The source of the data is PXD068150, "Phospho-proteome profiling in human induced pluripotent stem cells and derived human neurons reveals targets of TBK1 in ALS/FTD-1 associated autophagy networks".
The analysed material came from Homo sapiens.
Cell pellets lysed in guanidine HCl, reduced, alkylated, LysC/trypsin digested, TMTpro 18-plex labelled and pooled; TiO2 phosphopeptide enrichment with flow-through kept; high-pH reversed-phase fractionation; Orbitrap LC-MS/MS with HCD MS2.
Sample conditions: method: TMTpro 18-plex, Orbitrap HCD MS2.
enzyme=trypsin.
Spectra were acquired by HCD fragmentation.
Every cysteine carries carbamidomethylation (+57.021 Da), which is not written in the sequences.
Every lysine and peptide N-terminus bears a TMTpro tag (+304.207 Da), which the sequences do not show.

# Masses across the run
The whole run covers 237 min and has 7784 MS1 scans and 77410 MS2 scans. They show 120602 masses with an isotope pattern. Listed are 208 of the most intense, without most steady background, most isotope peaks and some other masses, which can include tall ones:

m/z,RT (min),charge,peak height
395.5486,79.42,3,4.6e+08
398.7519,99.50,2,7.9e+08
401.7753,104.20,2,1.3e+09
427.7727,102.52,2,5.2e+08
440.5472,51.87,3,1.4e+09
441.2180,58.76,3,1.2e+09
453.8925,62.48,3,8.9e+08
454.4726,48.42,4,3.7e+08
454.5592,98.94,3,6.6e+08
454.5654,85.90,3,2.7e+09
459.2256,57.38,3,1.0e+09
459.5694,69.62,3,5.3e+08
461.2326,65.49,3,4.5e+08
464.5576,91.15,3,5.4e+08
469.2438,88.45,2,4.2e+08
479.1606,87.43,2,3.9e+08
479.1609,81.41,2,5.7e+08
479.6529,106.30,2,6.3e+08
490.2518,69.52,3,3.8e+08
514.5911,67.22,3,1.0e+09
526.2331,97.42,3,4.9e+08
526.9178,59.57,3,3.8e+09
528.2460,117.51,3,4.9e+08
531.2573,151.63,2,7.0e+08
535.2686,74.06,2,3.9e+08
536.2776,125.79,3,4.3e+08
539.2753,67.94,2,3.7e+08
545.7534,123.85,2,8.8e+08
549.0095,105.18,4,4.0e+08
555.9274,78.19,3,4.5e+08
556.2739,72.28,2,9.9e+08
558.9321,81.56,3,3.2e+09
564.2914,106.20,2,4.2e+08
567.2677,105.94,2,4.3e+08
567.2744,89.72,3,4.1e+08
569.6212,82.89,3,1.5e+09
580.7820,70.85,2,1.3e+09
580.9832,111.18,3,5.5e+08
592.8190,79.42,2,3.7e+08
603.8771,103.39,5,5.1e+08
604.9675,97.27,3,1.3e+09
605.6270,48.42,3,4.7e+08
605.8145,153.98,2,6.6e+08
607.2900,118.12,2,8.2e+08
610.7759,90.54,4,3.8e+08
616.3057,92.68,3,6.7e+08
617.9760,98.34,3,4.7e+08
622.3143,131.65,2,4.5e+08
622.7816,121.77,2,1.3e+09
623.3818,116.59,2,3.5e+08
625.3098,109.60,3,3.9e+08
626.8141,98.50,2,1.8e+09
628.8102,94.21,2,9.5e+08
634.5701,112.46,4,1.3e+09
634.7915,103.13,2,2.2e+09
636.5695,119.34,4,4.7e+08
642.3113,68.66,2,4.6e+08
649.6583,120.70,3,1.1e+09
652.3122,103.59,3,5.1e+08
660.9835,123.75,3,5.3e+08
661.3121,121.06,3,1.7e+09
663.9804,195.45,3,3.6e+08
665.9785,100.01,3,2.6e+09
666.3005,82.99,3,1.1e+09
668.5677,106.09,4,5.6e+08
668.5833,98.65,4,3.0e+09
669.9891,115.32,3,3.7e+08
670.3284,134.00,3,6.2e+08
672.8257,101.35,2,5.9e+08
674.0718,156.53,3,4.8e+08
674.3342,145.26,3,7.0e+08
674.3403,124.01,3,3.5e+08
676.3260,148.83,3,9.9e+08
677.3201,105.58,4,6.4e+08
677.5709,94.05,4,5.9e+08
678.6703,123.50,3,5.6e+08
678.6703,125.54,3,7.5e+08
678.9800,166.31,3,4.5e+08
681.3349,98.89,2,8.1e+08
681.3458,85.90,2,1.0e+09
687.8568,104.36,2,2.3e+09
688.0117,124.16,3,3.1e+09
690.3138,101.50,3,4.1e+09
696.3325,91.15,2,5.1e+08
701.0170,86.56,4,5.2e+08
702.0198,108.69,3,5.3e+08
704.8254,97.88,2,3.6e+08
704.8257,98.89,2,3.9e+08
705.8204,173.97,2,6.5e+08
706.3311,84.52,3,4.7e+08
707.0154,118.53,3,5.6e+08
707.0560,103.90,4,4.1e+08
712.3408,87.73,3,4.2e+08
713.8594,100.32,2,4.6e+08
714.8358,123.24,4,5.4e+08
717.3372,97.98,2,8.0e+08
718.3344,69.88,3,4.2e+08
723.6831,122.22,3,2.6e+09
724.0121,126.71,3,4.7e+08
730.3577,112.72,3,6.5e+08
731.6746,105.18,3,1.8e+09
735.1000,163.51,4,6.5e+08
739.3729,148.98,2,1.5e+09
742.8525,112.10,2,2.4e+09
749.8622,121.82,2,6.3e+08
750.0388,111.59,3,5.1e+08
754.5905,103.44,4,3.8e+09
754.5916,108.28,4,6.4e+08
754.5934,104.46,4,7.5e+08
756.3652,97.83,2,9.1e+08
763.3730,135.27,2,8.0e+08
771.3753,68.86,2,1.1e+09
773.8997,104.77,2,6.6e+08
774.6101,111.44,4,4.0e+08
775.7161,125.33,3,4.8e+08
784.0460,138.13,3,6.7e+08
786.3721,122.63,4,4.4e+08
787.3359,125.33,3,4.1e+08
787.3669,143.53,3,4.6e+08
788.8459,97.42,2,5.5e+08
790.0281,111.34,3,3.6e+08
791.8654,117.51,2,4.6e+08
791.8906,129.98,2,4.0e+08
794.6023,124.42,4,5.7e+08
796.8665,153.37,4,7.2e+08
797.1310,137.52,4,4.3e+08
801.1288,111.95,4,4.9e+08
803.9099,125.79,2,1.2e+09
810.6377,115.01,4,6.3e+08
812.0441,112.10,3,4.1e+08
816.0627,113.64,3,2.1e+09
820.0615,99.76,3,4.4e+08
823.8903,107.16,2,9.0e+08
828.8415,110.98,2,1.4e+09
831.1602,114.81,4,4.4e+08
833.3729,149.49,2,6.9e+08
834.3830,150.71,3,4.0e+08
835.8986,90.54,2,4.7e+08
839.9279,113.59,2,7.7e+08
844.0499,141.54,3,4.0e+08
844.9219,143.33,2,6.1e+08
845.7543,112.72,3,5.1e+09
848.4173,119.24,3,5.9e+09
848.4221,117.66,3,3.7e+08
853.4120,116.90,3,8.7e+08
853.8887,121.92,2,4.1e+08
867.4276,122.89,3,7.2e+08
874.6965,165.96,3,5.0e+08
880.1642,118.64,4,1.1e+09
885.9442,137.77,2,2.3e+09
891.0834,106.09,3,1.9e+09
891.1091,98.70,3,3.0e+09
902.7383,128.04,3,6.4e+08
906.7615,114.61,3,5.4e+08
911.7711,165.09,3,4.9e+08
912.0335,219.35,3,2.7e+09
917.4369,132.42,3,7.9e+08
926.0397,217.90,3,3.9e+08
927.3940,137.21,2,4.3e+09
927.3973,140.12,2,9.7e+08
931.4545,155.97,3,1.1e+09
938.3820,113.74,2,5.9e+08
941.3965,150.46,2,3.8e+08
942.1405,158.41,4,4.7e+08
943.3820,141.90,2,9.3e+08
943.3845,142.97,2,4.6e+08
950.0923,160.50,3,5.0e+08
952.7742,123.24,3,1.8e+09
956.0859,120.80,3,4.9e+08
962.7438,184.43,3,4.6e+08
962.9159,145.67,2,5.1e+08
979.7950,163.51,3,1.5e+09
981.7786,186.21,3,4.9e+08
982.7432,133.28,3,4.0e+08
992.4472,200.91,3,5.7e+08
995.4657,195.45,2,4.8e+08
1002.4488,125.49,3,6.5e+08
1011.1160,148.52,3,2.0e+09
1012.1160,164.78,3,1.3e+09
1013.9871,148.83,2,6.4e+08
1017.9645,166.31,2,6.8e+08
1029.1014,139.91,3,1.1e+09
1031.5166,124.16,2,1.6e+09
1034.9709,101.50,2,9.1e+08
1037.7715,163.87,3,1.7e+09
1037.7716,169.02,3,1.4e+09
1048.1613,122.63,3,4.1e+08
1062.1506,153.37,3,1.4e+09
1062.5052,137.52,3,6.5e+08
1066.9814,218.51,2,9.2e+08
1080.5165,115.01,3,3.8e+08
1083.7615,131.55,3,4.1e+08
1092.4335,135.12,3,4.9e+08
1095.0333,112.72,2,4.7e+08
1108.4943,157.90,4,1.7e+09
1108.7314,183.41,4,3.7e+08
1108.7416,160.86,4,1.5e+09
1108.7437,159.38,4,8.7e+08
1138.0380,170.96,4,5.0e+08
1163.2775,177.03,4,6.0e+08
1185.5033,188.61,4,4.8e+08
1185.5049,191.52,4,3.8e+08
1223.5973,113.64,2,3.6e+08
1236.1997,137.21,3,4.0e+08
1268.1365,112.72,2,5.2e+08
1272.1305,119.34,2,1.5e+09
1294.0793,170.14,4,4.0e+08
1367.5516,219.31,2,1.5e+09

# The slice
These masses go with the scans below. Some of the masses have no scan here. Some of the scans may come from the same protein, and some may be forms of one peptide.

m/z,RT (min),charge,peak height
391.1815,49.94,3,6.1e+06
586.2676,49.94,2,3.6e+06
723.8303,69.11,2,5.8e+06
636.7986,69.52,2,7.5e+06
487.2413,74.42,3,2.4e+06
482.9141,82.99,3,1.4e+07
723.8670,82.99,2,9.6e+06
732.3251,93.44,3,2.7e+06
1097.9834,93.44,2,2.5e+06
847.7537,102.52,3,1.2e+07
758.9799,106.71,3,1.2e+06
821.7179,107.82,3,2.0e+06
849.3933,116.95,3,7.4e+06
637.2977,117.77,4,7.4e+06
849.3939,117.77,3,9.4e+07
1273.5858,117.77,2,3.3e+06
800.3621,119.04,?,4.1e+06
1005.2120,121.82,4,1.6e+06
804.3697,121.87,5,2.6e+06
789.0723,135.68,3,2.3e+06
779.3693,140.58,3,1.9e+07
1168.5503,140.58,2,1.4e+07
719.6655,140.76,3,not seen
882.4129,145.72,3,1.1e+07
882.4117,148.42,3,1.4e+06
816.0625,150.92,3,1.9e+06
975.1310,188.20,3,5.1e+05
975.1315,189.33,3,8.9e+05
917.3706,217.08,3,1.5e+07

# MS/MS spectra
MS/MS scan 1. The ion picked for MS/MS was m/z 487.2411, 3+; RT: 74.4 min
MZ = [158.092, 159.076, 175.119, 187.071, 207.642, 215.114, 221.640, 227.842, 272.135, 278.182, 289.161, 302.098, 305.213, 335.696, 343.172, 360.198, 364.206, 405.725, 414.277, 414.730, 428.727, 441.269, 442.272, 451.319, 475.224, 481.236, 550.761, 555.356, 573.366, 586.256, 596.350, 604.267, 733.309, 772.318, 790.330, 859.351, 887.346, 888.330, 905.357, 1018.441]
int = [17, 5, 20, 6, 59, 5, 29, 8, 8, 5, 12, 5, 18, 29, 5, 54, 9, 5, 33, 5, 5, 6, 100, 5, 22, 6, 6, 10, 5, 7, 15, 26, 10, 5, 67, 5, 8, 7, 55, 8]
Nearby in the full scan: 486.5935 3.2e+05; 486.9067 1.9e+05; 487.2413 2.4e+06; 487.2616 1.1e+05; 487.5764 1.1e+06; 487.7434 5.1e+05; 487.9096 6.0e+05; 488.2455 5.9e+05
Interpretation: HLHT(+79.97)PGSNGR (55%); or HLHTPGS(+79.97)NGR (25%)
From: KICSTOR complex protein SZT2 (SZT2, Q5T011), if the peptide is right
Interpreted peaks (top candidate): b1 = 442.272, y8 = 905.357, a1 = 414.277, b1++ = 221.640, y1 = 175.119, intact tag = 305.213, y1-NH3 = 158.092, b2 = 555.356, y8-H2O = 887.346, y9 = 1018.441, y8-NH3 = 888.330, precursor-H2O+++ = 481.236, b2++ = 278.182, y2-NH3 = 215.114

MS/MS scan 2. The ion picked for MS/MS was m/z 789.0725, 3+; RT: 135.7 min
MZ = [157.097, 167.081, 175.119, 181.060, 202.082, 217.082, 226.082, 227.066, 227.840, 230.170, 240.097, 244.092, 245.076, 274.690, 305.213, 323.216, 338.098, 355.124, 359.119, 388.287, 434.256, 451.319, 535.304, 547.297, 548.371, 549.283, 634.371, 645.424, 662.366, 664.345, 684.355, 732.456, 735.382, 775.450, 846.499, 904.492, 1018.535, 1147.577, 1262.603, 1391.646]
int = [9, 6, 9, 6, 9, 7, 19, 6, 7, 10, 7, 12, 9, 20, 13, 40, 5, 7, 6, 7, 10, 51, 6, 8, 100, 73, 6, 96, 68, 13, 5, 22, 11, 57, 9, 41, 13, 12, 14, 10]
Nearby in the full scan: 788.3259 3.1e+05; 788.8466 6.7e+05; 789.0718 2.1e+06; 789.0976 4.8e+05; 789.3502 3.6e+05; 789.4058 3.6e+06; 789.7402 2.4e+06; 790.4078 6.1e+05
Interpretation: EDILENEDEQNSPPK (99%)
From: Sister chromatid cohesion protein PDS5 homolog B (PDS5B, Q9NTI5)
Interpreted peaks: y2 = 548.371, y3 = 645.424, b2 = 549.283, b3 = 662.366, b4 = 775.450, y1 = 451.319, b5 = 904.492, y3++ = 323.216, y4 = 732.456, y2++ = 274.690, internal-EN-H2O = 226.082, b8 = 1262.603, b6 = 1018.535, intact tag = 305.213, internal-EN = 244.092, b7 = 1147.577, b9 = 1391.646, b1 = 434.256, internal-ED = 245.076, y5 = 846.499, internal-NS = 202.082, internal-ED-CO = 217.082, a3 = 634.371, internal-ED-H2O = 227.066, internal-NED = 359.119

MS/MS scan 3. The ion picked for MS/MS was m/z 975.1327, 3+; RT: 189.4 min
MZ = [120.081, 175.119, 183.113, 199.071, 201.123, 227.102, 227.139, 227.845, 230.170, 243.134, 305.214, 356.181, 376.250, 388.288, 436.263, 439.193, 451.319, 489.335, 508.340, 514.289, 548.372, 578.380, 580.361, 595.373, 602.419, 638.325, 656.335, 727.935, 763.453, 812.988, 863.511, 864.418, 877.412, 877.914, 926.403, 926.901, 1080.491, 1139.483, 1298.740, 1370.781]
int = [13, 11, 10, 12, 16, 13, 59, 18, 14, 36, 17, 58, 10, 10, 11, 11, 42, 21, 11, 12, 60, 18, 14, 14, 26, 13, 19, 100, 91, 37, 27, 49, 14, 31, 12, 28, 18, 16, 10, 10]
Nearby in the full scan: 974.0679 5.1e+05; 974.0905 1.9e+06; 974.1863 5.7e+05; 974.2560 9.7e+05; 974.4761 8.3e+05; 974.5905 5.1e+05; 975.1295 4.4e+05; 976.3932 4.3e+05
Interpretation: AILAS(+79.97)ESSIETEDLSEPEFQSTR (85%)
From: KICSTOR complex protein SZT2 (SZT2, Q5T011)
Interpreted peaks: y7 = 864.418, b3 = 602.419, b2 = 489.335, y9 = 1080.491, intact tag = 305.214, y5 = 638.325, Imm-F = 120.081, y1 = 175.119, b1 = 376.250

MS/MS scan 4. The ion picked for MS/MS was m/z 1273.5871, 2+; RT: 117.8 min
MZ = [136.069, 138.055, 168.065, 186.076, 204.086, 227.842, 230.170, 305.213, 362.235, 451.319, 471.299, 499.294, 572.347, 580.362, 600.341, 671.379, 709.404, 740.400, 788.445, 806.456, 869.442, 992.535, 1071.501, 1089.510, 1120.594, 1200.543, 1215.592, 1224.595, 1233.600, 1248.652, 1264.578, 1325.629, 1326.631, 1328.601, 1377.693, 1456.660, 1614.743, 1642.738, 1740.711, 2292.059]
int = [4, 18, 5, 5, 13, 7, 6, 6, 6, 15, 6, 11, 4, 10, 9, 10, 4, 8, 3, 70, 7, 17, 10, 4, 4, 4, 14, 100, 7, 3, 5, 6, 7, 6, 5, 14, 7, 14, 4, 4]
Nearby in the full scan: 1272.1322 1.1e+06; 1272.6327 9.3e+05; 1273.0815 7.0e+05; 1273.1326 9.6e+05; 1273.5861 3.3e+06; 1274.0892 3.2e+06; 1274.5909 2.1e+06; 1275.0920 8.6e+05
Interpretation: GHTAS(+79.97)ESDEQQWPEEK (75%); or GHTASES(+79.97)DEQQWPEEK (25%)
From: Sister chromatid cohesion protein PDS5 homolog B (PDS5B, Q9NTI5)
Interpreted peaks (top candidate): precursor-H3PO4++ = 1224.595, y4 = 806.456, y5 = 992.535, y1 = 451.319, b12-H3PO4 = 1642.738, b11-H3PO4 = 1456.660, b2 = 499.294, b4 = 671.379, y2 = 580.362, b8-H3PO4 = 1071.501, b3 = 600.341, b5-H3PO4 = 740.400, b6-H3PO4 = 869.442, a2 = 471.299, b1 = 362.235, intact tag = 305.213, b10-H3PO4 = 1328.601, y8 = 1377.693, precursor-H2O++ = 1264.578, b9-H3PO4 = 1200.543, b12 = 1740.711, y6 = 1120.594, y3 = 709.404, a3 = 572.347, y7 = 1248.652, y4-H2O = 788.445

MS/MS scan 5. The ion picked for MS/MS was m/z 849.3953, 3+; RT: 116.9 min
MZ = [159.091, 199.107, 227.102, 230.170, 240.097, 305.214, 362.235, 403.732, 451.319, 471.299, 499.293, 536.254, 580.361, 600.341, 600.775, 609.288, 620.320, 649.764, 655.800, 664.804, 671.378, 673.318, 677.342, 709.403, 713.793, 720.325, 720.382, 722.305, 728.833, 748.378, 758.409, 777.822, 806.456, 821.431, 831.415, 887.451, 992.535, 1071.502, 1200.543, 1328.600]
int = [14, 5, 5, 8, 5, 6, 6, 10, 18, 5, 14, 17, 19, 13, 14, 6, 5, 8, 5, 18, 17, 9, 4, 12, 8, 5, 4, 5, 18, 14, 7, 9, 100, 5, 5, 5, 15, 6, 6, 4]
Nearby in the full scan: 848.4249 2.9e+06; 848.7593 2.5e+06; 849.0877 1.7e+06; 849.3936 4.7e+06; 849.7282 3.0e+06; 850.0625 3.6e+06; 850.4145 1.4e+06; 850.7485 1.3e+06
Interpretation: GHTASES(+79.97)DEQQWPEEK (99%)
From: Sister chromatid cohesion protein PDS5 homolog B (PDS5B, Q9NTI5)
Interpreted peaks: y4 = 806.456, y2 = 580.361, y1 = 451.319, b11-H3PO4++ = 728.833, b10-H3PO4++ = 664.804, b8-H3PO4++ = 536.254, b4 = 671.378, y5 = 992.535, b2 = 499.293, Imm-W = 159.091, b9-H3PO4++ = 600.775, b3 = 600.341, y3 = 709.403, y4++ = 403.732, b11++ = 777.822, b10++ = 713.793, b9++ = 649.764, b5 = 758.409, b8-H3PO4 = 1071.502, intact tag = 305.214, b9-H3PO4 = 1200.543, b1 = 362.235, internal-PE = 227.102, b6 = 887.451, internal-PE-CO = 199.107, a2 = 471.299, b10-H3PO4 = 1328.600

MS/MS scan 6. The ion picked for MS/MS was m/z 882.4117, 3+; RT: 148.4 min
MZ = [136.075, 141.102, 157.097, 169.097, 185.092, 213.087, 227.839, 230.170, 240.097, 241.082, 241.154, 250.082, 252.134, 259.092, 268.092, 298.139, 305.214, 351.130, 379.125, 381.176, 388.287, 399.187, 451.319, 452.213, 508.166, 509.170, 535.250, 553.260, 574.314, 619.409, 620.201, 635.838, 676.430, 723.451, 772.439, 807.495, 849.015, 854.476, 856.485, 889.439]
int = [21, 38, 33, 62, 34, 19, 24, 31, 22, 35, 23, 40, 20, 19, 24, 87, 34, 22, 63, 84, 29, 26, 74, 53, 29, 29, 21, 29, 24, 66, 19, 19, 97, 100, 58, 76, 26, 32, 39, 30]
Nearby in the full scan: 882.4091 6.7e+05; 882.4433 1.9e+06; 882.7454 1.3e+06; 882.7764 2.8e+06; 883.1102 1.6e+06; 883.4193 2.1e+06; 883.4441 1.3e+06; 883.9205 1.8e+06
Interpretation: AES(+79.97)PESSAIESTQST(+79.97)PQK (20%); or AES(+79.97)PES(+79.97)SAIESTQSTPQK (10%); or AES(+79.97)PESSAIESTQS(+79.97)TPQK (5%); or AES(+79.97)PESS(+79.97)AIESTQSTPQK (5%)
From: Sister chromatid cohesion protein PDS5 homolog B (PDS5B, Q9NTI5), if the peptide is right
Interpreted peaks (top candidate): y3 = 676.430, y1 = 451.319, intact tag = 305.214, b3-H3PO4 = 574.314

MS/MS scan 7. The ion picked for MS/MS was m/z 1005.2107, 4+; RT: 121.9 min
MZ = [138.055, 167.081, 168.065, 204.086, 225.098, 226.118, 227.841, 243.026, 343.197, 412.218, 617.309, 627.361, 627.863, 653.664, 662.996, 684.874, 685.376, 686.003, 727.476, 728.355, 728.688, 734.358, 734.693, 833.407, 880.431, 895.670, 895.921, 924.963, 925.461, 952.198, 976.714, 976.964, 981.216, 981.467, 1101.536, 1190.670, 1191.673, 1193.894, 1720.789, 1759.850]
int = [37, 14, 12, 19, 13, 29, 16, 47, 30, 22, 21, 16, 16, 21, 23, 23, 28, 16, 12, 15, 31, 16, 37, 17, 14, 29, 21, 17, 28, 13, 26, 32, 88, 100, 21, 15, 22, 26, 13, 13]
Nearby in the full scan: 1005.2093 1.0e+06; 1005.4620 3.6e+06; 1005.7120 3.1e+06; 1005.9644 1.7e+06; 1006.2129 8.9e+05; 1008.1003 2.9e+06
Interpretation: RLLGPAPEDDGGHNDHSQPQASQDQDSHTLS(+79.97)PQV (50%)
From: Zinc finger protein 592 (ZNF592, Q92610), if the peptide is right
Interpreted peaks: b18+++ isotope = 734.693, y3 = 343.197, b10++ isotope = 685.376, b15++ isotope = 925.461, b10++ = 684.874, y4-H3PO4 = 412.218, b15++ = 924.963, b9++ isotope = 627.863, b18+++ = 734.358, b9++ = 627.361, b4-NH3 = 727.476

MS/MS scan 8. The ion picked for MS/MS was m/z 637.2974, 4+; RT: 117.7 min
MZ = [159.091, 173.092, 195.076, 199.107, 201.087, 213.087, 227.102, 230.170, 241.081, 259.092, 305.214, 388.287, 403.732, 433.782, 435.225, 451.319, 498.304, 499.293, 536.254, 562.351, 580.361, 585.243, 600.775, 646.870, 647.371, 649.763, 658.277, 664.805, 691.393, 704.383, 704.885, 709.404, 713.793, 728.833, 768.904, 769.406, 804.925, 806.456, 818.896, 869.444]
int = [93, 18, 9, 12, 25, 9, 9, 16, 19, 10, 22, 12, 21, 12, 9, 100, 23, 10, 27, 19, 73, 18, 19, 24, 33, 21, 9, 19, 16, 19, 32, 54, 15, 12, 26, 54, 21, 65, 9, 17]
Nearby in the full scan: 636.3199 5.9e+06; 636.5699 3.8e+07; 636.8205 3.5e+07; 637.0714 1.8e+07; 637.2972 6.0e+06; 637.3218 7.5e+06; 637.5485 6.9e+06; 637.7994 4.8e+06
Interpretation: GHTAS(+79.97)ESDEQQWPEEK (50%); or GHT(+79.97)ASESDEQQWPEEK (45%)
From: Sister chromatid cohesion protein PDS5 homolog B (PDS5B, Q9NTI5)
Interpreted peaks (top candidate): y1 = 451.319, Imm-W = 159.091, y2 = 580.361, y4 = 806.456, y3 = 709.404, b8-H3PO4++ = 536.254, intact tag = 305.214, b9++ = 649.763, y4++ = 403.732, b9-H3PO4++ = 600.775, internal-EE-H2O = 241.081, b10-H3PO4++ = 664.805, y2-H2O = 562.351, internal-TA = 173.092, b8++ = 585.243, b6-H3PO4 = 869.444, y3-H2O = 691.393, b10++ = 713.793, b11-H3PO4++ = 728.833, internal-PE-CO = 199.107, internal-EE = 259.092, b2 = 499.293, internal-PE = 227.102, b6-H3PO4++ = 435.225

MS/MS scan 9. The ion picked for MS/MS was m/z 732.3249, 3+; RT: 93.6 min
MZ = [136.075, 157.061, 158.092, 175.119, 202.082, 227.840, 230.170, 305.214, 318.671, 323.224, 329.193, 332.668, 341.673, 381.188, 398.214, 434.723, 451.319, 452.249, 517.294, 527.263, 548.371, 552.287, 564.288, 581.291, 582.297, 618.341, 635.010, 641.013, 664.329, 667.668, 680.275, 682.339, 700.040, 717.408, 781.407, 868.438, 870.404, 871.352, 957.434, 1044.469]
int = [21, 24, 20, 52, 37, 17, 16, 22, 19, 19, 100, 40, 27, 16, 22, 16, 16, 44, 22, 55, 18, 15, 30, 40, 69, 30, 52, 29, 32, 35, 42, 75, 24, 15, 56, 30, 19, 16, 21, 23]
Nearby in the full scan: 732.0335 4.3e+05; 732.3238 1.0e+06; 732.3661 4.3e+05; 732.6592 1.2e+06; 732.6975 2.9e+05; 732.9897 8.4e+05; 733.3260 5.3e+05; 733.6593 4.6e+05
Interpretation: M(+15.99)ETVSNASSSSNPSS(+79.97)PGR (98%)
From: Sister chromatid cohesion protein PDS5 homolog B (PDS5B, Q9NTI5)
Interpreted peaks: y3 = 329.193, b3 = 682.339, y6-H3PO4 = 582.297, b4 = 781.407, y1 = 175.119, b1 = 452.249, y6 = 680.275, b2 = 581.291, internal-SN = 202.082, b3-H2O = 664.329, b5 = 868.438, b3-CH4SO = 618.341, y11-H3PO4 = 1044.469, b2-CH4SO = 517.294, y4-H3PO4 = 398.214, intact tag = 305.214, y10-H3PO4 = 957.434, y1-NH3 = 158.092, y9-H3PO4 = 870.404, b4-CH4SO = 717.408

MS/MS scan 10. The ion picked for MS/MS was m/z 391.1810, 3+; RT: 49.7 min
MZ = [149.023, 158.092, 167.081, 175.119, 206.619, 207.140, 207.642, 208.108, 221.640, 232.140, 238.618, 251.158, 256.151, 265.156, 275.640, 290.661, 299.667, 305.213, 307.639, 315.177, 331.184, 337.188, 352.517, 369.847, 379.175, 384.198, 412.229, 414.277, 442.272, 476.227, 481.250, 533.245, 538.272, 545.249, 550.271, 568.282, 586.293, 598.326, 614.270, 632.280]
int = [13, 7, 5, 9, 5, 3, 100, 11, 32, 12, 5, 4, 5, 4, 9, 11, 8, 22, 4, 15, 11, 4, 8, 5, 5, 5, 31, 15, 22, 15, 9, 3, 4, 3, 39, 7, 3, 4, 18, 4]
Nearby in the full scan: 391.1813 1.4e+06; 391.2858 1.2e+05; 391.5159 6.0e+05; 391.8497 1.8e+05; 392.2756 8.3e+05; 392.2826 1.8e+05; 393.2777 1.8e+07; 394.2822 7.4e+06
Interpretation: HSS(+79.97)PM(+15.99)GR (85%); or HS(+79.97)SPM(+15.99)GR (15%)
From: CAP-Gly domain-containing linker protein 2 (CLIP2, Q9UDT6)
Interpreted peaks (top candidate): b1++ = 221.640, y4-CH4SO = 412.229, b1 = 442.272, intact tag = 305.213, y3-CH4SO = 315.177, y4 = 476.227, a1 = 414.277, y2 = 232.140, y1 = 175.119, b3-H3PO4++ = 299.667, y1-NH3 = 158.092, y4-CH4SO++ = 206.619, b2-H2O++ = 256.151, y3 = 379.175, y4++ = 238.618, precursor-CH4SO+++ = 369.847, b3-H3PO4 = 598.326, b2++ = 265.156, y6-H3PO4 = 632.280, y5-H3PO4 = 545.249

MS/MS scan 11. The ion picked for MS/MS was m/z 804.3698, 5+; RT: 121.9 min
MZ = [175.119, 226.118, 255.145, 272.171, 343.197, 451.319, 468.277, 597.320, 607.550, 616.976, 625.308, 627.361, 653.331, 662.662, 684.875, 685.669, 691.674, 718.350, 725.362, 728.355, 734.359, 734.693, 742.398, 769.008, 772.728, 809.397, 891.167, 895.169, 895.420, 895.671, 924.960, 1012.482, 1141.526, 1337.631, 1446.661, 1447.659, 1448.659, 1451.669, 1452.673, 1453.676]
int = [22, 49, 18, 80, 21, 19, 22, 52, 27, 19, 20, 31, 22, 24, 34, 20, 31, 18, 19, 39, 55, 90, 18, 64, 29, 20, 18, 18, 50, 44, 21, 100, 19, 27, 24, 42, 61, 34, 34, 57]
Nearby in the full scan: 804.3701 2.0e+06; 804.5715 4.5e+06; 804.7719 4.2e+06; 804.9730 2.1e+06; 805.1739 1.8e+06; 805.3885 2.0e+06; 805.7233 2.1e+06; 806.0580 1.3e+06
Interpretation: RLLGPAPEDDGGHNDHSQPQASQDQDSHTLS(+79.97)PQV (45%); or RLLGPAPEDDGGHNDHSQPQASQDQDS(+79.97)HTLSPQV (5%)
From: Zinc finger protein 592 (ZNF592, Q92610), if the peptide is right
Interpreted peaks (top candidate): b18+++ isotope = 734.693, b18+++ = 734.359, b10++ = 684.875, b9++ = 627.361, b17+++ = 691.674, b16+++ = 662.662, y3 = 343.197, b15++ = 924.960, b20+++ = 809.397, b15+++ = 616.976

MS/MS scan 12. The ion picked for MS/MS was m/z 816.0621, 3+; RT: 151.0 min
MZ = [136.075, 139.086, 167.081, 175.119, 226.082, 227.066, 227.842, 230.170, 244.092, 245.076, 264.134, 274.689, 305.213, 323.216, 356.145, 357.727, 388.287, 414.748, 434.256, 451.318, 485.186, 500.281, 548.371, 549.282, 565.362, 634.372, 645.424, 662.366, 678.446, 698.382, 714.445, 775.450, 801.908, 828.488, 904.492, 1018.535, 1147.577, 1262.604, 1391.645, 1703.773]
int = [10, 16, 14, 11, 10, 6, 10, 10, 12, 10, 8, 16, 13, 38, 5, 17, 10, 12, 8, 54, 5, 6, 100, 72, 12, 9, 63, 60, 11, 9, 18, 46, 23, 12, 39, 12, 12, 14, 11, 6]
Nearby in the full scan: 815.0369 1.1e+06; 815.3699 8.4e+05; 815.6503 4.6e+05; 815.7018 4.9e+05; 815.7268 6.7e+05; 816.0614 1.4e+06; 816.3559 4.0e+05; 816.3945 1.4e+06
Interpretation: EDILENEDEQNS(+79.97)PPK via the M+1 peak (99%)
From: Sister chromatid cohesion protein PDS5 homolog B (PDS5B, Q9NTI5)
Interpreted peaks: y2 = 548.371, b2 = 549.282, y3 = 645.424, b3 = 662.366, y1 = 451.318, b4 = 775.450, b5 = 904.492, y3++ = 323.216, y4-H3PO4 = 714.445, y4-H3PO4++ = 357.727, y2++ = 274.689, b8 = 1262.604, intact tag = 305.213, y5-H3PO4++ = 414.748, b7 = 1147.577, b6 = 1018.535, y5-H3PO4 = 828.488, internal-EN = 244.092, b9 = 1391.645, internal-ED = 245.076, internal-EN-H2O = 226.082, a3 = 634.372, b1 = 434.256, internal-ED-H2O = 227.066

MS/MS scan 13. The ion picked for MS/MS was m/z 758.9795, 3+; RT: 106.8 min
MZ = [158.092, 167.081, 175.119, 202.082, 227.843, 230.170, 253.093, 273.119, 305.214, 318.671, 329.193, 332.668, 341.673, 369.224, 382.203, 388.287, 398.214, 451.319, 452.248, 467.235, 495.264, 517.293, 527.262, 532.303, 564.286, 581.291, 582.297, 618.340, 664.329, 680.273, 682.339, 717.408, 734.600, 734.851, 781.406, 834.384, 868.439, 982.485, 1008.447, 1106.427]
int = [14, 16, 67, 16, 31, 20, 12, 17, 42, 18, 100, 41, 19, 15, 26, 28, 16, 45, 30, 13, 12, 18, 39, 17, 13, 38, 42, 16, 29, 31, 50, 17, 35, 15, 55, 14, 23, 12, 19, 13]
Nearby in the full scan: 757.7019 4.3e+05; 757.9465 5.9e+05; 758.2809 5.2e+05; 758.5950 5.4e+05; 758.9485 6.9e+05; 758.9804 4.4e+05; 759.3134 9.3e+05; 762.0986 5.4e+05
Interpretation: M(+15.99)ETVSNASS(+79.97)SSNPSS(+79.97)PGR (30%); or M(+15.99)ETVSNASSS(+79.97)SNPSS(+79.97)PGR (25%); or M(+15.99)ETVSNASSSS(+79.97)NPSS(+79.97)PGR (20%); or M(+15.99)ETVSNAS(+79.97)SSSNPSS(+79.97)PGR (20%)
From: Sister chromatid cohesion protein PDS5 homolog B (PDS5B, Q9NTI5)
Interpreted peaks (top candidate): y3 = 329.193, y1 = 175.119, b4 = 781.406, b3 = 682.339, intact tag = 305.214, y6-H3PO4 = 582.297, b2 = 581.291, y6 = 680.273, b1 = 452.248, b3-H2O = 664.329, b5 = 868.439, b2-CH4SO = 517.293, internal-SNA = 273.119, b4-CH4SO = 717.408, y4-H3PO4 = 398.214, internal-SN = 202.082, b3-CH4SO = 618.340, y1-NH3 = 158.092, b6 = 982.485

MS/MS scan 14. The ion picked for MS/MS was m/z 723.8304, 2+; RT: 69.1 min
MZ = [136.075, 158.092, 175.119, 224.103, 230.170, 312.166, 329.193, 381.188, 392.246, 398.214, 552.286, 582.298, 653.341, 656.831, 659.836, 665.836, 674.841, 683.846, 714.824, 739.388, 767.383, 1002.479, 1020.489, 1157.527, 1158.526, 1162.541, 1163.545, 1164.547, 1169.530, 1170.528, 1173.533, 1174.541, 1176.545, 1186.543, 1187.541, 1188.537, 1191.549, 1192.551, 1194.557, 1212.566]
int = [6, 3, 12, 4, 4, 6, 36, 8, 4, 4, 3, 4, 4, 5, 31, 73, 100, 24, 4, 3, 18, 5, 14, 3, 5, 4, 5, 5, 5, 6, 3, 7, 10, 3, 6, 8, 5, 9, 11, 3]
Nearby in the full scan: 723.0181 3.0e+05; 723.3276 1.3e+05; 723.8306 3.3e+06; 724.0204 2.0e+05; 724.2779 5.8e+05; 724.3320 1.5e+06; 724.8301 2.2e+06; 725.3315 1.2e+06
Interpretation: SSSSNPSS(+79.97)PGR (95%)
From: Sister chromatid cohesion protein PDS5 homolog B (PDS5B, Q9NTI5)
Interpreted peaks: precursor-H3PO4++ = 674.841, y3 = 329.193, b5 = 767.383, b8-H3PO4 = 1020.489, y1 = 175.119, y3-NH3 = 312.166, precursor-H2O++ = 714.824, y6-H3PO4 = 582.298, b1 = 392.246, b4 = 653.341, y4-H3PO4 = 398.214, y1-NH3 = 158.092, a5 = 739.388

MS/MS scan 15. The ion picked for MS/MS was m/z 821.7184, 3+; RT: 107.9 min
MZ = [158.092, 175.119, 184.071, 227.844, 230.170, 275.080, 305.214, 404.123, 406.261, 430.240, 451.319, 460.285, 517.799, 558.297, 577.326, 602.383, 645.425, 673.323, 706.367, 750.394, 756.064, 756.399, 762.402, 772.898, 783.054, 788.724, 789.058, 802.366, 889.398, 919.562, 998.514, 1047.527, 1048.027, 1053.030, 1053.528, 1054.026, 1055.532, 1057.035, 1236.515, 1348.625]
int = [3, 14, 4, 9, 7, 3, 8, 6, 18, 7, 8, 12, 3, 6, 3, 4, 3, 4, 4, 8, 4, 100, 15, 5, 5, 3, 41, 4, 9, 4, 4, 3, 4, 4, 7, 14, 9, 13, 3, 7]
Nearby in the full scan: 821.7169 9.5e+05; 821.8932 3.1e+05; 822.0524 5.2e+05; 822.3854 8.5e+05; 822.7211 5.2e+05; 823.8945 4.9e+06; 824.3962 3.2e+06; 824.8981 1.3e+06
Interpretation: TGNES(+79.97)GSNLSDS(+79.97)GSVKR (20%); or TGNESGSNLS(+79.97)DS(+79.97)GSVKR (15%); or TGNES(+79.97)GSNLSDSGS(+79.97)VKR (15%); or TGNESGSNLS(+79.97)DSGS(+79.97)VKR (15%)
From: CAP-Gly domain-containing linker protein 2 (CLIP2, Q9UDT6), if the peptide is right
Interpreted peaks (top candidate): precursor-H3PO4+++ = 789.058, b1 = 406.261, y1 = 175.119, y6-H3PO4++ = 460.285, intact tag = 305.214, b11-H3PO4 = 1348.625, b4 = 706.367, y6-H3PO4 = 919.562, b3 = 577.326, y1-NH3 = 158.092, y7-H3PO4++ = 517.799

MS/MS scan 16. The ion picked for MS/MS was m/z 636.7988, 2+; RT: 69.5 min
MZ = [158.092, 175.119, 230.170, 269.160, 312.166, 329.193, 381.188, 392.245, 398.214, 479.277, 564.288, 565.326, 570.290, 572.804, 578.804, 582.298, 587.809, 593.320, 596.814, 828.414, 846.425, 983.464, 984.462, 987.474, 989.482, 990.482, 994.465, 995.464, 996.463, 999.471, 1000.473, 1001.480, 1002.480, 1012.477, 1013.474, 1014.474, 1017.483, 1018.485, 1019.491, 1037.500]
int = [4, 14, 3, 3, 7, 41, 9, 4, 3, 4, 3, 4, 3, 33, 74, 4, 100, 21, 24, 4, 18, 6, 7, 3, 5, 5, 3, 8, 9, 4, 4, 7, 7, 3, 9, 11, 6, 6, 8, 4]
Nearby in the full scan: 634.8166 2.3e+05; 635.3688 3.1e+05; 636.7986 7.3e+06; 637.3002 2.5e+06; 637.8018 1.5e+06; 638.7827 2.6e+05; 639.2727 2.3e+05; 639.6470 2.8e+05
Compared with scan 14, the neutral mass is about 174.06 Da lighter. Recurring here: that scan's b1, y1 and y3. Moved by the same mass: that scan's b4 to 479.277 (b2 here), b5 to 593.320 (b3 here).
Interpretation: SSNPSS(+79.97)PGR (95%)
From: Sister chromatid cohesion protein PDS5 homolog B (PDS5B, Q9NTI5)
Interpreted peaks: precursor-H3PO4++ = 587.809, y3 = 329.193, b3 = 593.320, b6-H3PO4 = 846.425, y1 = 175.119, y3-NH3 = 312.166, y6-H3PO4 = 582.298, b2 = 479.277, a3 = 565.326, y1-NH3 = 158.092, b1 = 392.245, y4-H3PO4 = 398.214

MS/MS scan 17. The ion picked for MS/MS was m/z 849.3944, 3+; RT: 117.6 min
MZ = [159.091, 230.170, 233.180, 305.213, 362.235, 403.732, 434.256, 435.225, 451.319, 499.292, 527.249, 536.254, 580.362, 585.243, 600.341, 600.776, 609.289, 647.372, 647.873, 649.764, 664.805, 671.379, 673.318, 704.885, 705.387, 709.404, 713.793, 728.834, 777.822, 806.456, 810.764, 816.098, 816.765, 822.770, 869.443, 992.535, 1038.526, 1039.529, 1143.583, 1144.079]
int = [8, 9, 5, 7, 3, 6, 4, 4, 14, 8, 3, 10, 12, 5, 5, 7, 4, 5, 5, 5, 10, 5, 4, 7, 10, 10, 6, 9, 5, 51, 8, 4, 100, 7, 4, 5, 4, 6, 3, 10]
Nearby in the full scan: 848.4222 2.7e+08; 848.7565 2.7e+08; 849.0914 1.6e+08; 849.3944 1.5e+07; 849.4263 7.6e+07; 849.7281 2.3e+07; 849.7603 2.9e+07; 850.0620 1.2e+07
The same precursor as scan 5. A modification may sit on another residue here, which would move the fragments between the two sites. Shared peaks include scan 5's b10++, b11++, y1, y2, y3, y4, y4++ and y5.
Interpretation: GHTAS(+79.97)ESDEQQWPEEK (90%); or GHTASES(+79.97)DEQQWPEEK (5%)
From: Sister chromatid cohesion protein PDS5 homolog B (PDS5B, Q9NTI5)
Interpreted peaks (top candidate): y4 = 806.456, y1 = 451.319, y2 = 580.362, b10-H3PO4++ = 664.805, b8-H3PO4++ = 536.254, y3 = 709.404, b11-H3PO4++ = 728.834, Imm-W = 159.091, b2 = 499.292, intact tag = 305.213, b9-H3PO4++ = 600.776, b10++ = 713.793, y4++ = 403.732, y5 = 992.535, b3 = 600.341, b8++ = 585.243, b9++ = 649.764, b4 = 671.379, b11++ = 777.822, b6-H3PO4 = 869.443, b6-H3PO4++ = 435.225, b1 = 362.235

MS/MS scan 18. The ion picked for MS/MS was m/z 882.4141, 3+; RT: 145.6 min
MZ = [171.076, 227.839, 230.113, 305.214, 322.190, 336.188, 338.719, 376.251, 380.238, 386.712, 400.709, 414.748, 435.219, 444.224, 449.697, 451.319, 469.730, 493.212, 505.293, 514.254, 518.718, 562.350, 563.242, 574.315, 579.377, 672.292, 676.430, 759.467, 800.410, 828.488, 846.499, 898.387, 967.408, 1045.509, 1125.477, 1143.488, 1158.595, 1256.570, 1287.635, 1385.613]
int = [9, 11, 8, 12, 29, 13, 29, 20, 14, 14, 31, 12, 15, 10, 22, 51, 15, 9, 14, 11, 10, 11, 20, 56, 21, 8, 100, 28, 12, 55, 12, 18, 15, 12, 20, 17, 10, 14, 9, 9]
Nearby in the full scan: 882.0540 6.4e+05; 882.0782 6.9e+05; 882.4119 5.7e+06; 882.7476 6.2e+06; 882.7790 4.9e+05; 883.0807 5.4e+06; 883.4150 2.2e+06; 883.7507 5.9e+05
Interpretation: AES(+79.97)PESSAIESTQST(+79.97)PQK (95%)
From: Sister chromatid cohesion protein PDS5 homolog B (PDS5B, Q9NTI5)
Interpreted peaks: y3 = 676.430, b3-H3PO4 = 574.315, y1 = 451.319, y3++ = 338.719, y4-H3PO4 = 759.467, y2 = 579.377, b1 = 376.251, b8-H2O = 1125.477, b5 = 898.387, b8 = 1143.488, b6-H2O = 967.408, y4-H3PO4++ = 380.238, b9 = 1256.570, b2 = 505.293, b5-H3PO4 = 800.410, b8-H3PO4 = 1045.509, y5-H3PO4 = 846.499, intact tag = 305.214, y2-NH3 = 562.350, b9-H3PO4 = 1158.595, b10-H3PO4 = 1287.635, b10 = 1385.613, internal-TQ = 230.113, b3 = 672.292

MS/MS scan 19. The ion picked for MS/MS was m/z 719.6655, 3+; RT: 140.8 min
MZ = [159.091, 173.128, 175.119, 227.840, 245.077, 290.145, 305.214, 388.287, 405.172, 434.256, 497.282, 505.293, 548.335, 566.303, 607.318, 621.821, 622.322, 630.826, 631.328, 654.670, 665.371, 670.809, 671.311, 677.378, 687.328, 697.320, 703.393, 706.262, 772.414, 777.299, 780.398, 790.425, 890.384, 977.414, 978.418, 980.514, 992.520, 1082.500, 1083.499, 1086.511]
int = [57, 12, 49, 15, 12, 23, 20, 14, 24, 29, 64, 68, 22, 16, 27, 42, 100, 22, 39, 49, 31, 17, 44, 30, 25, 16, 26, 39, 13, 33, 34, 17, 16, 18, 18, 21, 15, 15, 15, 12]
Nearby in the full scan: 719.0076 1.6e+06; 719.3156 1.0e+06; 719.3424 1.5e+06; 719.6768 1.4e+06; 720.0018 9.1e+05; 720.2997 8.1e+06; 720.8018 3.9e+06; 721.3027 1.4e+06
Interpretation: EAPTSCESLDVS(+79.97)PPGAR (99%)
From: KICSTOR complex protein SZT2 (SZT2, Q5T011)
Interpreted peaks: b2 = 505.293, y5 = 497.282, y1 = 175.119, y8-H3PO4 = 780.398, y7-H3PO4 = 665.371, b1 = 434.256, b4 = 703.393, y10-H3PO4 = 980.514, intact tag = 305.214, b5 = 790.425, y6-H3PO4 = 566.303, b5-H2O = 772.414

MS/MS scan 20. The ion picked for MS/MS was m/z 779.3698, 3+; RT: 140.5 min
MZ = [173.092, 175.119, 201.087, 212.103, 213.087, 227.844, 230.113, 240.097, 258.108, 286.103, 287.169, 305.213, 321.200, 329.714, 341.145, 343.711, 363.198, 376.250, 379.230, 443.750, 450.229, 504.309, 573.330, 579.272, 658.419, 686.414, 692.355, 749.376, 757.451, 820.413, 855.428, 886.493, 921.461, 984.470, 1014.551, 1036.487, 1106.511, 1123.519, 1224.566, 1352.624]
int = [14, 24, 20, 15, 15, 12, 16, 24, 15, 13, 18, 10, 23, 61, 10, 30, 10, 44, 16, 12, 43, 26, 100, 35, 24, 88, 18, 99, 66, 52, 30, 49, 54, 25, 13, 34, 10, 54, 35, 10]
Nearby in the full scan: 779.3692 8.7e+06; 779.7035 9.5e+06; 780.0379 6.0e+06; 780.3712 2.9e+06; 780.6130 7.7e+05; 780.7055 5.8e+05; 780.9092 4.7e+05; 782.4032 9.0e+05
Interpretation: AQS(+79.97)LAEQTSDTAGLESSTR (99%)
From: Transcriptional repressor NF-X1 (NFX1, Q12986)
Interpreted peaks: b3-H3PO4 = 573.330, y7 = 749.376, b4-H3PO4 = 686.414, b5-H3PO4 = 757.451, y11 = 1123.519, y9 = 921.461, y8 = 820.413, b6-H3PO4 = 886.493, b1 = 376.250, y4 = 450.229, y12 = 1224.566, y5 = 579.272, y10 = 1036.487, b5 = 855.428, b2 = 504.309, b6 = 984.470, internal-EQ-H2O = 240.097, y1 = 175.119, internal-AE = 201.087, y6 = 692.355, internal-QT = 230.113, internal-EQ = 258.108, internal-QT-H2O = 212.103, internal-TA = 173.092, b7-H3PO4 = 1014.551, intact tag = 305.213, y13 = 1352.624, y3 = 363.198

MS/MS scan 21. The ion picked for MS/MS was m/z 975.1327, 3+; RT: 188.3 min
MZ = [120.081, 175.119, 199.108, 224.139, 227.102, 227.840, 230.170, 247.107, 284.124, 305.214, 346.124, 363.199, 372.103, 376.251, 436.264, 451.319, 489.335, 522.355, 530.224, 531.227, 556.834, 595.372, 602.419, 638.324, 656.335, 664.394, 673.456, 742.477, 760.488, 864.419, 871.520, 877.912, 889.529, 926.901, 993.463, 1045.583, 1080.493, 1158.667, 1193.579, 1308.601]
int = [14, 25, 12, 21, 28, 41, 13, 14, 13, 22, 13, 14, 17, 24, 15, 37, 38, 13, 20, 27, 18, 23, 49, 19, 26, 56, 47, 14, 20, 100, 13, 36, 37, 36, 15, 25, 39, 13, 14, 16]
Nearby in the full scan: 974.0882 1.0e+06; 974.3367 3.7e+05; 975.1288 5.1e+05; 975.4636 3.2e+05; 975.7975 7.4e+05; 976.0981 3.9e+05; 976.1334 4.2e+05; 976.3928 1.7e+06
Interpretation: AILASES(+79.97)SIETEDLSEPEFQSTR (45%); or AILASESS(+79.97)IETEDLSEPEFQSTR (45%); or AILASESSIET(+79.97)EDLSEPEFQSTR (5%)
From: KICSTOR complex protein SZT2 (SZT2, Q5T011)
Interpreted peaks (top candidate): y7 = 864.419, b3 = 602.419, b4 = 673.456, y9 = 1080.493, b2 = 489.335, b6 = 889.529, internal-EP = 227.102, y1 = 175.119, b8-H3PO4 = 1045.583, b1 = 376.251, intact tag = 305.214, b5 = 760.488, y5 = 638.324, y11 = 1308.601, y8 = 993.463, Imm-F = 120.081, y3 = 363.199, b5-H2O = 742.477, y10 = 1193.579, b9-H3PO4 = 1158.667, internal-TED = 346.124, b6-H2O = 871.520, internal-EP-CO = 199.108

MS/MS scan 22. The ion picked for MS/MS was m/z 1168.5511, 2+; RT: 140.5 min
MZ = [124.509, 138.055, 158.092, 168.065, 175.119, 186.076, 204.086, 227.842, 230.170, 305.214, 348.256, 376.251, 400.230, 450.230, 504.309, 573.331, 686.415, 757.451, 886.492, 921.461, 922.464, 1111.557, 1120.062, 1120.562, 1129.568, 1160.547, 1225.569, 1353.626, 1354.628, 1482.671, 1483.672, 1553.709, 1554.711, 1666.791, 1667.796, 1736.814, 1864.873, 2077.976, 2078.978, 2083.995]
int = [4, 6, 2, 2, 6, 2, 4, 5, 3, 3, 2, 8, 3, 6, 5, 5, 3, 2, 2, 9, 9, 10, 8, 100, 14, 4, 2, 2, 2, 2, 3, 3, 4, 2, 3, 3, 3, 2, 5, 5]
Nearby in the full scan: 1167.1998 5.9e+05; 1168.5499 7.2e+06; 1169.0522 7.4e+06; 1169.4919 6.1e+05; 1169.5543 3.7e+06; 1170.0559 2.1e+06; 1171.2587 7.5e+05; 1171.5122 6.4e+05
The same neutral mass as scan 20, in a different charge state and at about the same time. Recurring here: scan 20's b1, b2, y1, y4 and y9.
Interpretation: AQS(+79.97)LAEQTSDTAGLESSTR (99%)
From: Transcriptional repressor NF-X1 (NFX1, Q12986)
Interpreted peaks: y9 isotope = 922.464, y9 = 921.461, b1 = 376.251, y1 = 175.119, y4 = 450.230, b3-H3PO4 = 573.331, b2 = 504.309, intact tag = 305.214, b4-H3PO4 = 686.415, a1 = 348.256, b5-H3PO4 = 757.451, b6-H3PO4 = 886.492, y1-NH3 = 158.092

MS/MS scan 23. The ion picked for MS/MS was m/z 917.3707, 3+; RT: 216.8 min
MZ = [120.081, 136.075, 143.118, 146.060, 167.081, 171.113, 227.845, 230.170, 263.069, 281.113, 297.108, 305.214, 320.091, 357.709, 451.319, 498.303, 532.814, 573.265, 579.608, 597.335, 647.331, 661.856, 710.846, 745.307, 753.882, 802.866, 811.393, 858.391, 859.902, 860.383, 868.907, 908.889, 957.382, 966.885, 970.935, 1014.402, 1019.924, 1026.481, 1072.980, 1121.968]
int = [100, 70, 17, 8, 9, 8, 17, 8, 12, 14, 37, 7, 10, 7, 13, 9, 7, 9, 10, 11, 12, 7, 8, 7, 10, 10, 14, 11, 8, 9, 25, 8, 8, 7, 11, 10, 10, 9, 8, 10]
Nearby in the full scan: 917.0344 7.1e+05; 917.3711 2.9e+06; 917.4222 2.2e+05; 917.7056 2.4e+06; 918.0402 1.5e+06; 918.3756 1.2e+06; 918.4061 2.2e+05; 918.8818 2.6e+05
Interpretation: ASS(+79.97)DIVS(+79.97)LAGPSAGPGSSEGGCS(+79.97)R (10%); or AS(+79.97)SDIVS(+79.97)LAGPSAGPGSSEGGCS(+79.97)R (5%); or ASS(+79.97)DIVS(+79.97)LAGPSAGPGSS(+79.97)EGGCSR (5%); or AS(+79.97)SDIVS(+79.97)LAGPSAGPGSS(+79.97)EGGCSR (5%)
From: Protein FAM110A (FAM110A, Q9BQ89), if the peptide is right
Interpreted peaks (top candidate): b4-H3PO4 = 647.331, b5 = 858.391, b7-H3PO4 = 1026.481, intact tag = 305.214, b4 = 745.307

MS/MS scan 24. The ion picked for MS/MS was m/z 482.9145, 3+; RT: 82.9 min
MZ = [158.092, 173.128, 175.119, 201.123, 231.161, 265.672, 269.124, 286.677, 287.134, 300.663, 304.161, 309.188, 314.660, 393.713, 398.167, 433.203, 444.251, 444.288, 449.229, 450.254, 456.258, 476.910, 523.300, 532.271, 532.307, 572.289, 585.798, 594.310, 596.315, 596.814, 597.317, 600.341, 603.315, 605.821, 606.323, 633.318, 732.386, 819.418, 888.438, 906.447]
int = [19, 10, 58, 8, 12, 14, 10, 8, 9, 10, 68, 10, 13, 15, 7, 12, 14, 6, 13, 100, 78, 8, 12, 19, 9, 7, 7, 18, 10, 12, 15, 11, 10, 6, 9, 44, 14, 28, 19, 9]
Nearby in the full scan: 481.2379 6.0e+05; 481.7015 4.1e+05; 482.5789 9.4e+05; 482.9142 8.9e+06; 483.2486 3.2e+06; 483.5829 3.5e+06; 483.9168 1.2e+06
Interpretation: RS(+79.97)SVTVEER (99%)
From: Protein FAM110A (FAM110A, Q9BQ89)
Interpreted peaks: precursor-H3PO4+++ = 450.254, y2 = 304.161, y1 = 175.119, y5 = 633.318, y7 = 819.418, y4 = 532.271, y8-H3PO4 = 888.438, y1-NH3 = 158.092, y6 = 732.386, b2-H3PO4++ = 265.672, b2++ = 314.660, b5-H2O++ = 449.229, y3 = 433.203, b1++ = 231.161, b7-H3PO4++ = 523.300, internal-VT-CO = 173.128, b3-H3PO4++ = 309.188, y2-NH3 = 287.134, internal-VT = 201.123, precursor-H2O+++ = 476.910, b7++ = 572.289

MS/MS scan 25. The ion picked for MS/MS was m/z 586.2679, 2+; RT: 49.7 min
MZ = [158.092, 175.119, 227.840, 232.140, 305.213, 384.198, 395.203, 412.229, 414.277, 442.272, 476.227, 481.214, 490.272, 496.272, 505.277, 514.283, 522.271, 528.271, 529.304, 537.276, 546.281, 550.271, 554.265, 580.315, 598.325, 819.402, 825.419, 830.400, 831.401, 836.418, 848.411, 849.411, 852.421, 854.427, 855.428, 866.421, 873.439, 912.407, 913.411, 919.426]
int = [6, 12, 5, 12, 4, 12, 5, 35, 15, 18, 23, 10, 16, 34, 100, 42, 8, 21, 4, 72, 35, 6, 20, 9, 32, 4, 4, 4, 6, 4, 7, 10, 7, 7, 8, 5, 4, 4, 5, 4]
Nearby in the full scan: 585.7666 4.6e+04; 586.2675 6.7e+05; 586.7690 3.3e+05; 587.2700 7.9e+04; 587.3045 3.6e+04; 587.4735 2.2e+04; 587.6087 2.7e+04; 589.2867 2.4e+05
The same neutral mass as scan 10, in a different charge state and at about the same time. The peaks in common include scan 10's b1, y1, y2 and y4.
Interpretation: HSS(+79.97)PM(+15.99)GR (98%)
From: CAP-Gly domain-containing linker protein 2 (CLIP2, Q9UDT6)
Interpreted peaks: precursor-H3PO4++ = 537.276, y4-CH4SO = 412.229, b3-H3PO4 = 598.325, y4 = 476.227, precursor-CH4SO++ = 554.265, b1 = 442.272, a1 = 414.277, y2 = 232.140, y1 = 175.119, y1-NH3 = 158.092, b2 = 529.304, intact tag = 305.213

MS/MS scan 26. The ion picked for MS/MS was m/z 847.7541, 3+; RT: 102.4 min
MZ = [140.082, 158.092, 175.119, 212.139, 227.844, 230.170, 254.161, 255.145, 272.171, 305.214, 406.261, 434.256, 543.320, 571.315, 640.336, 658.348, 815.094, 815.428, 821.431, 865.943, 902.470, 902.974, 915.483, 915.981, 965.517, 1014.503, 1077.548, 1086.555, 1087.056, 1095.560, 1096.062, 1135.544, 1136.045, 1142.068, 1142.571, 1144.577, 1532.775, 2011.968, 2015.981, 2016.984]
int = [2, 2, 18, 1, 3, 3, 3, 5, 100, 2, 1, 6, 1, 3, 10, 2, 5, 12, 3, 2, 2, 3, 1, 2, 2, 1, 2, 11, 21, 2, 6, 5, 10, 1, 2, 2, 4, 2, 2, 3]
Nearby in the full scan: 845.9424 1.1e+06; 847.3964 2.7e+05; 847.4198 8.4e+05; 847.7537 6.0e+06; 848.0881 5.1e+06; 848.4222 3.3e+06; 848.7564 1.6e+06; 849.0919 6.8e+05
Interpretation: EHS(+79.97)PSESEKEVVGADPR (55%); or EHSPS(+79.97)ESEKEVVGADPR (15%); or EHSPSES(+79.97)EKEVVGADPR (15%)
From: Transcriptional repressor NF-X1 (NFX1, Q12986)
Interpreted peaks (top candidate): y2 = 272.171, b15-H3PO4++ isotope = 1087.056, y1 = 175.119, precursor-H3PO4+++ isotope = 815.428, b15-H3PO4++ = 1086.555, b15++ isotope = 1136.045, b3-H3PO4 = 640.336, b1 = 434.256, y2-NH3 = 255.145, b15++ = 1135.544, precursor-H3PO4+++ = 815.094, y14++ isotope = 902.974, y2-H2O = 254.161, b2 = 571.315, y14++ = 902.470, y1-NH3 = 158.092, b10-H3PO4++ = 865.943, intact tag = 305.214, b11-H3PO4++ isotope = 915.981, a1 = 406.261, a2 = 543.320, b11-H3PO4++ = 915.483

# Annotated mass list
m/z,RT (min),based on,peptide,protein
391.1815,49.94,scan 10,HSS(+79.97)PM(+15.99)GR (site uncertain),CLIP2
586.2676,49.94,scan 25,HSS(+79.97)PM(+15.99)GR,CLIP2
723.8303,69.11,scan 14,SSSSNPSS(+79.97)PGR,PDS5B
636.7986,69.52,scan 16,SSNPSS(+79.97)PGR,PDS5B
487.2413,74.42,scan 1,HLHT(+79.97)PGSNGR (uncertain),"SZT2, if the peptide is right"
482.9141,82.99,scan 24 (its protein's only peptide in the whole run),RS(+79.97)SVTVEER,FAM110A (rests on one peptide)
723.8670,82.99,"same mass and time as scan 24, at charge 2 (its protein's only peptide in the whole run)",RS(+79.97)SVTVEER,FAM110A (rests on one peptide)
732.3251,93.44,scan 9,M(+15.99)ETVSNASSSSNPSS(+79.97)PGR,PDS5B
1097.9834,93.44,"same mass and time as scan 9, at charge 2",M(+15.99)ETVSNASSSSNPSS(+79.97)PGR,PDS5B
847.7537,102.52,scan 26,EHS(+79.97)PSESEKEVVGADPR (site uncertain),NFX1
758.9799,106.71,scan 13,M(+15.99)ETVSNASS(+79.97)SSNPSS(+79.97)PGR (site uncertain),PDS5B
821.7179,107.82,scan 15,TGNES(+79.97)GSNLSDS(+79.97)GSVKR (only a guess),"CLIP2, if the peptide is right"
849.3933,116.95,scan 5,GHTASES(+79.97)DEQQWPEEK,PDS5B
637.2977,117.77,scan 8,GHTAS(+79.97)ESDEQQWPEEK (site uncertain),PDS5B
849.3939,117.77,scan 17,GHTAS(+79.97)ESDEQQWPEEK (site uncertain),PDS5B
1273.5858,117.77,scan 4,GHTAS(+79.97)ESDEQQWPEEK (site uncertain),PDS5B
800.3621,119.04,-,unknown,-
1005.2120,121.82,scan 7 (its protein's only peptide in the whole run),RLLGPAPEDDGGHNDHSQPQASQDQDSHTLS(+79.97)PQV (uncertain),"ZNF592, if the peptide is right (rests on one peptide)"
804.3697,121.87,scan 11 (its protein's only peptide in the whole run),RLLGPAPEDDGGHNDHSQPQASQDQDSHTLS(+79.97)PQV (only a guess),"ZNF592, if the peptide is right (rests on one peptide)"
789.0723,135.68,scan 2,EDILENEDEQNSPPK,PDS5B
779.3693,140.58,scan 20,AQS(+79.97)LAEQTSDTAGLESSTR,NFX1
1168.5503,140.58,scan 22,AQS(+79.97)LAEQTSDTAGLESSTR,NFX1
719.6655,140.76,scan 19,EAPTSCESLDVS(+79.97)PPGAR,SZT2
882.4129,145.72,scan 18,AES(+79.97)PESSAIESTQST(+79.97)PQK,PDS5B
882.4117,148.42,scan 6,AES(+79.97)PESSAIESTQST(+79.97)PQK (only a guess),"PDS5B, if the peptide is right"
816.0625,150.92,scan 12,EDILENEDEQNS(+79.97)PPK via the M+1 peak,PDS5B
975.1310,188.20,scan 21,AILASES(+79.97)SIETEDLSEPEFQSTR (site uncertain),SZT2
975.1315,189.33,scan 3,AILAS(+79.97)ESSIETEDLSEPEFQSTR,SZT2
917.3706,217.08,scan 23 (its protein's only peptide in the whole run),ASS(+79.97)DIVS(+79.97)LAGPSAGPGSSEGGCS(+79.97)R (only a guess),"FAM110A, if the peptide is right (rests on one peptide)"

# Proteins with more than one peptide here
- Scans 2, 4, 5, 8, 9, 12, 13, 14, 16, 17 and 18: 6 peptides of Sister chromatid cohesion protein PDS5 homolog B (PDS5B, Q9NTI5). These scans cover residues 1152-1169, 1253-1268, 1272-1286 and 1356-1373 of its 1447 residues. Scan 6 may belong here too.
- Scans 3, 19 and 21: 2 peptides of KICSTOR complex protein SZT2 (SZT2, Q5T011). These scans cover residues 1382-1404 and 2888-2904 of its 3432 residues. Scan 1 may belong here too.
- Scans 20, 22 and 26: 2 peptides of Transcriptional repressor NF-X1 (NFX1, Q12986). These scans cover residues 121-139 and 148-164 of its 1120 residues.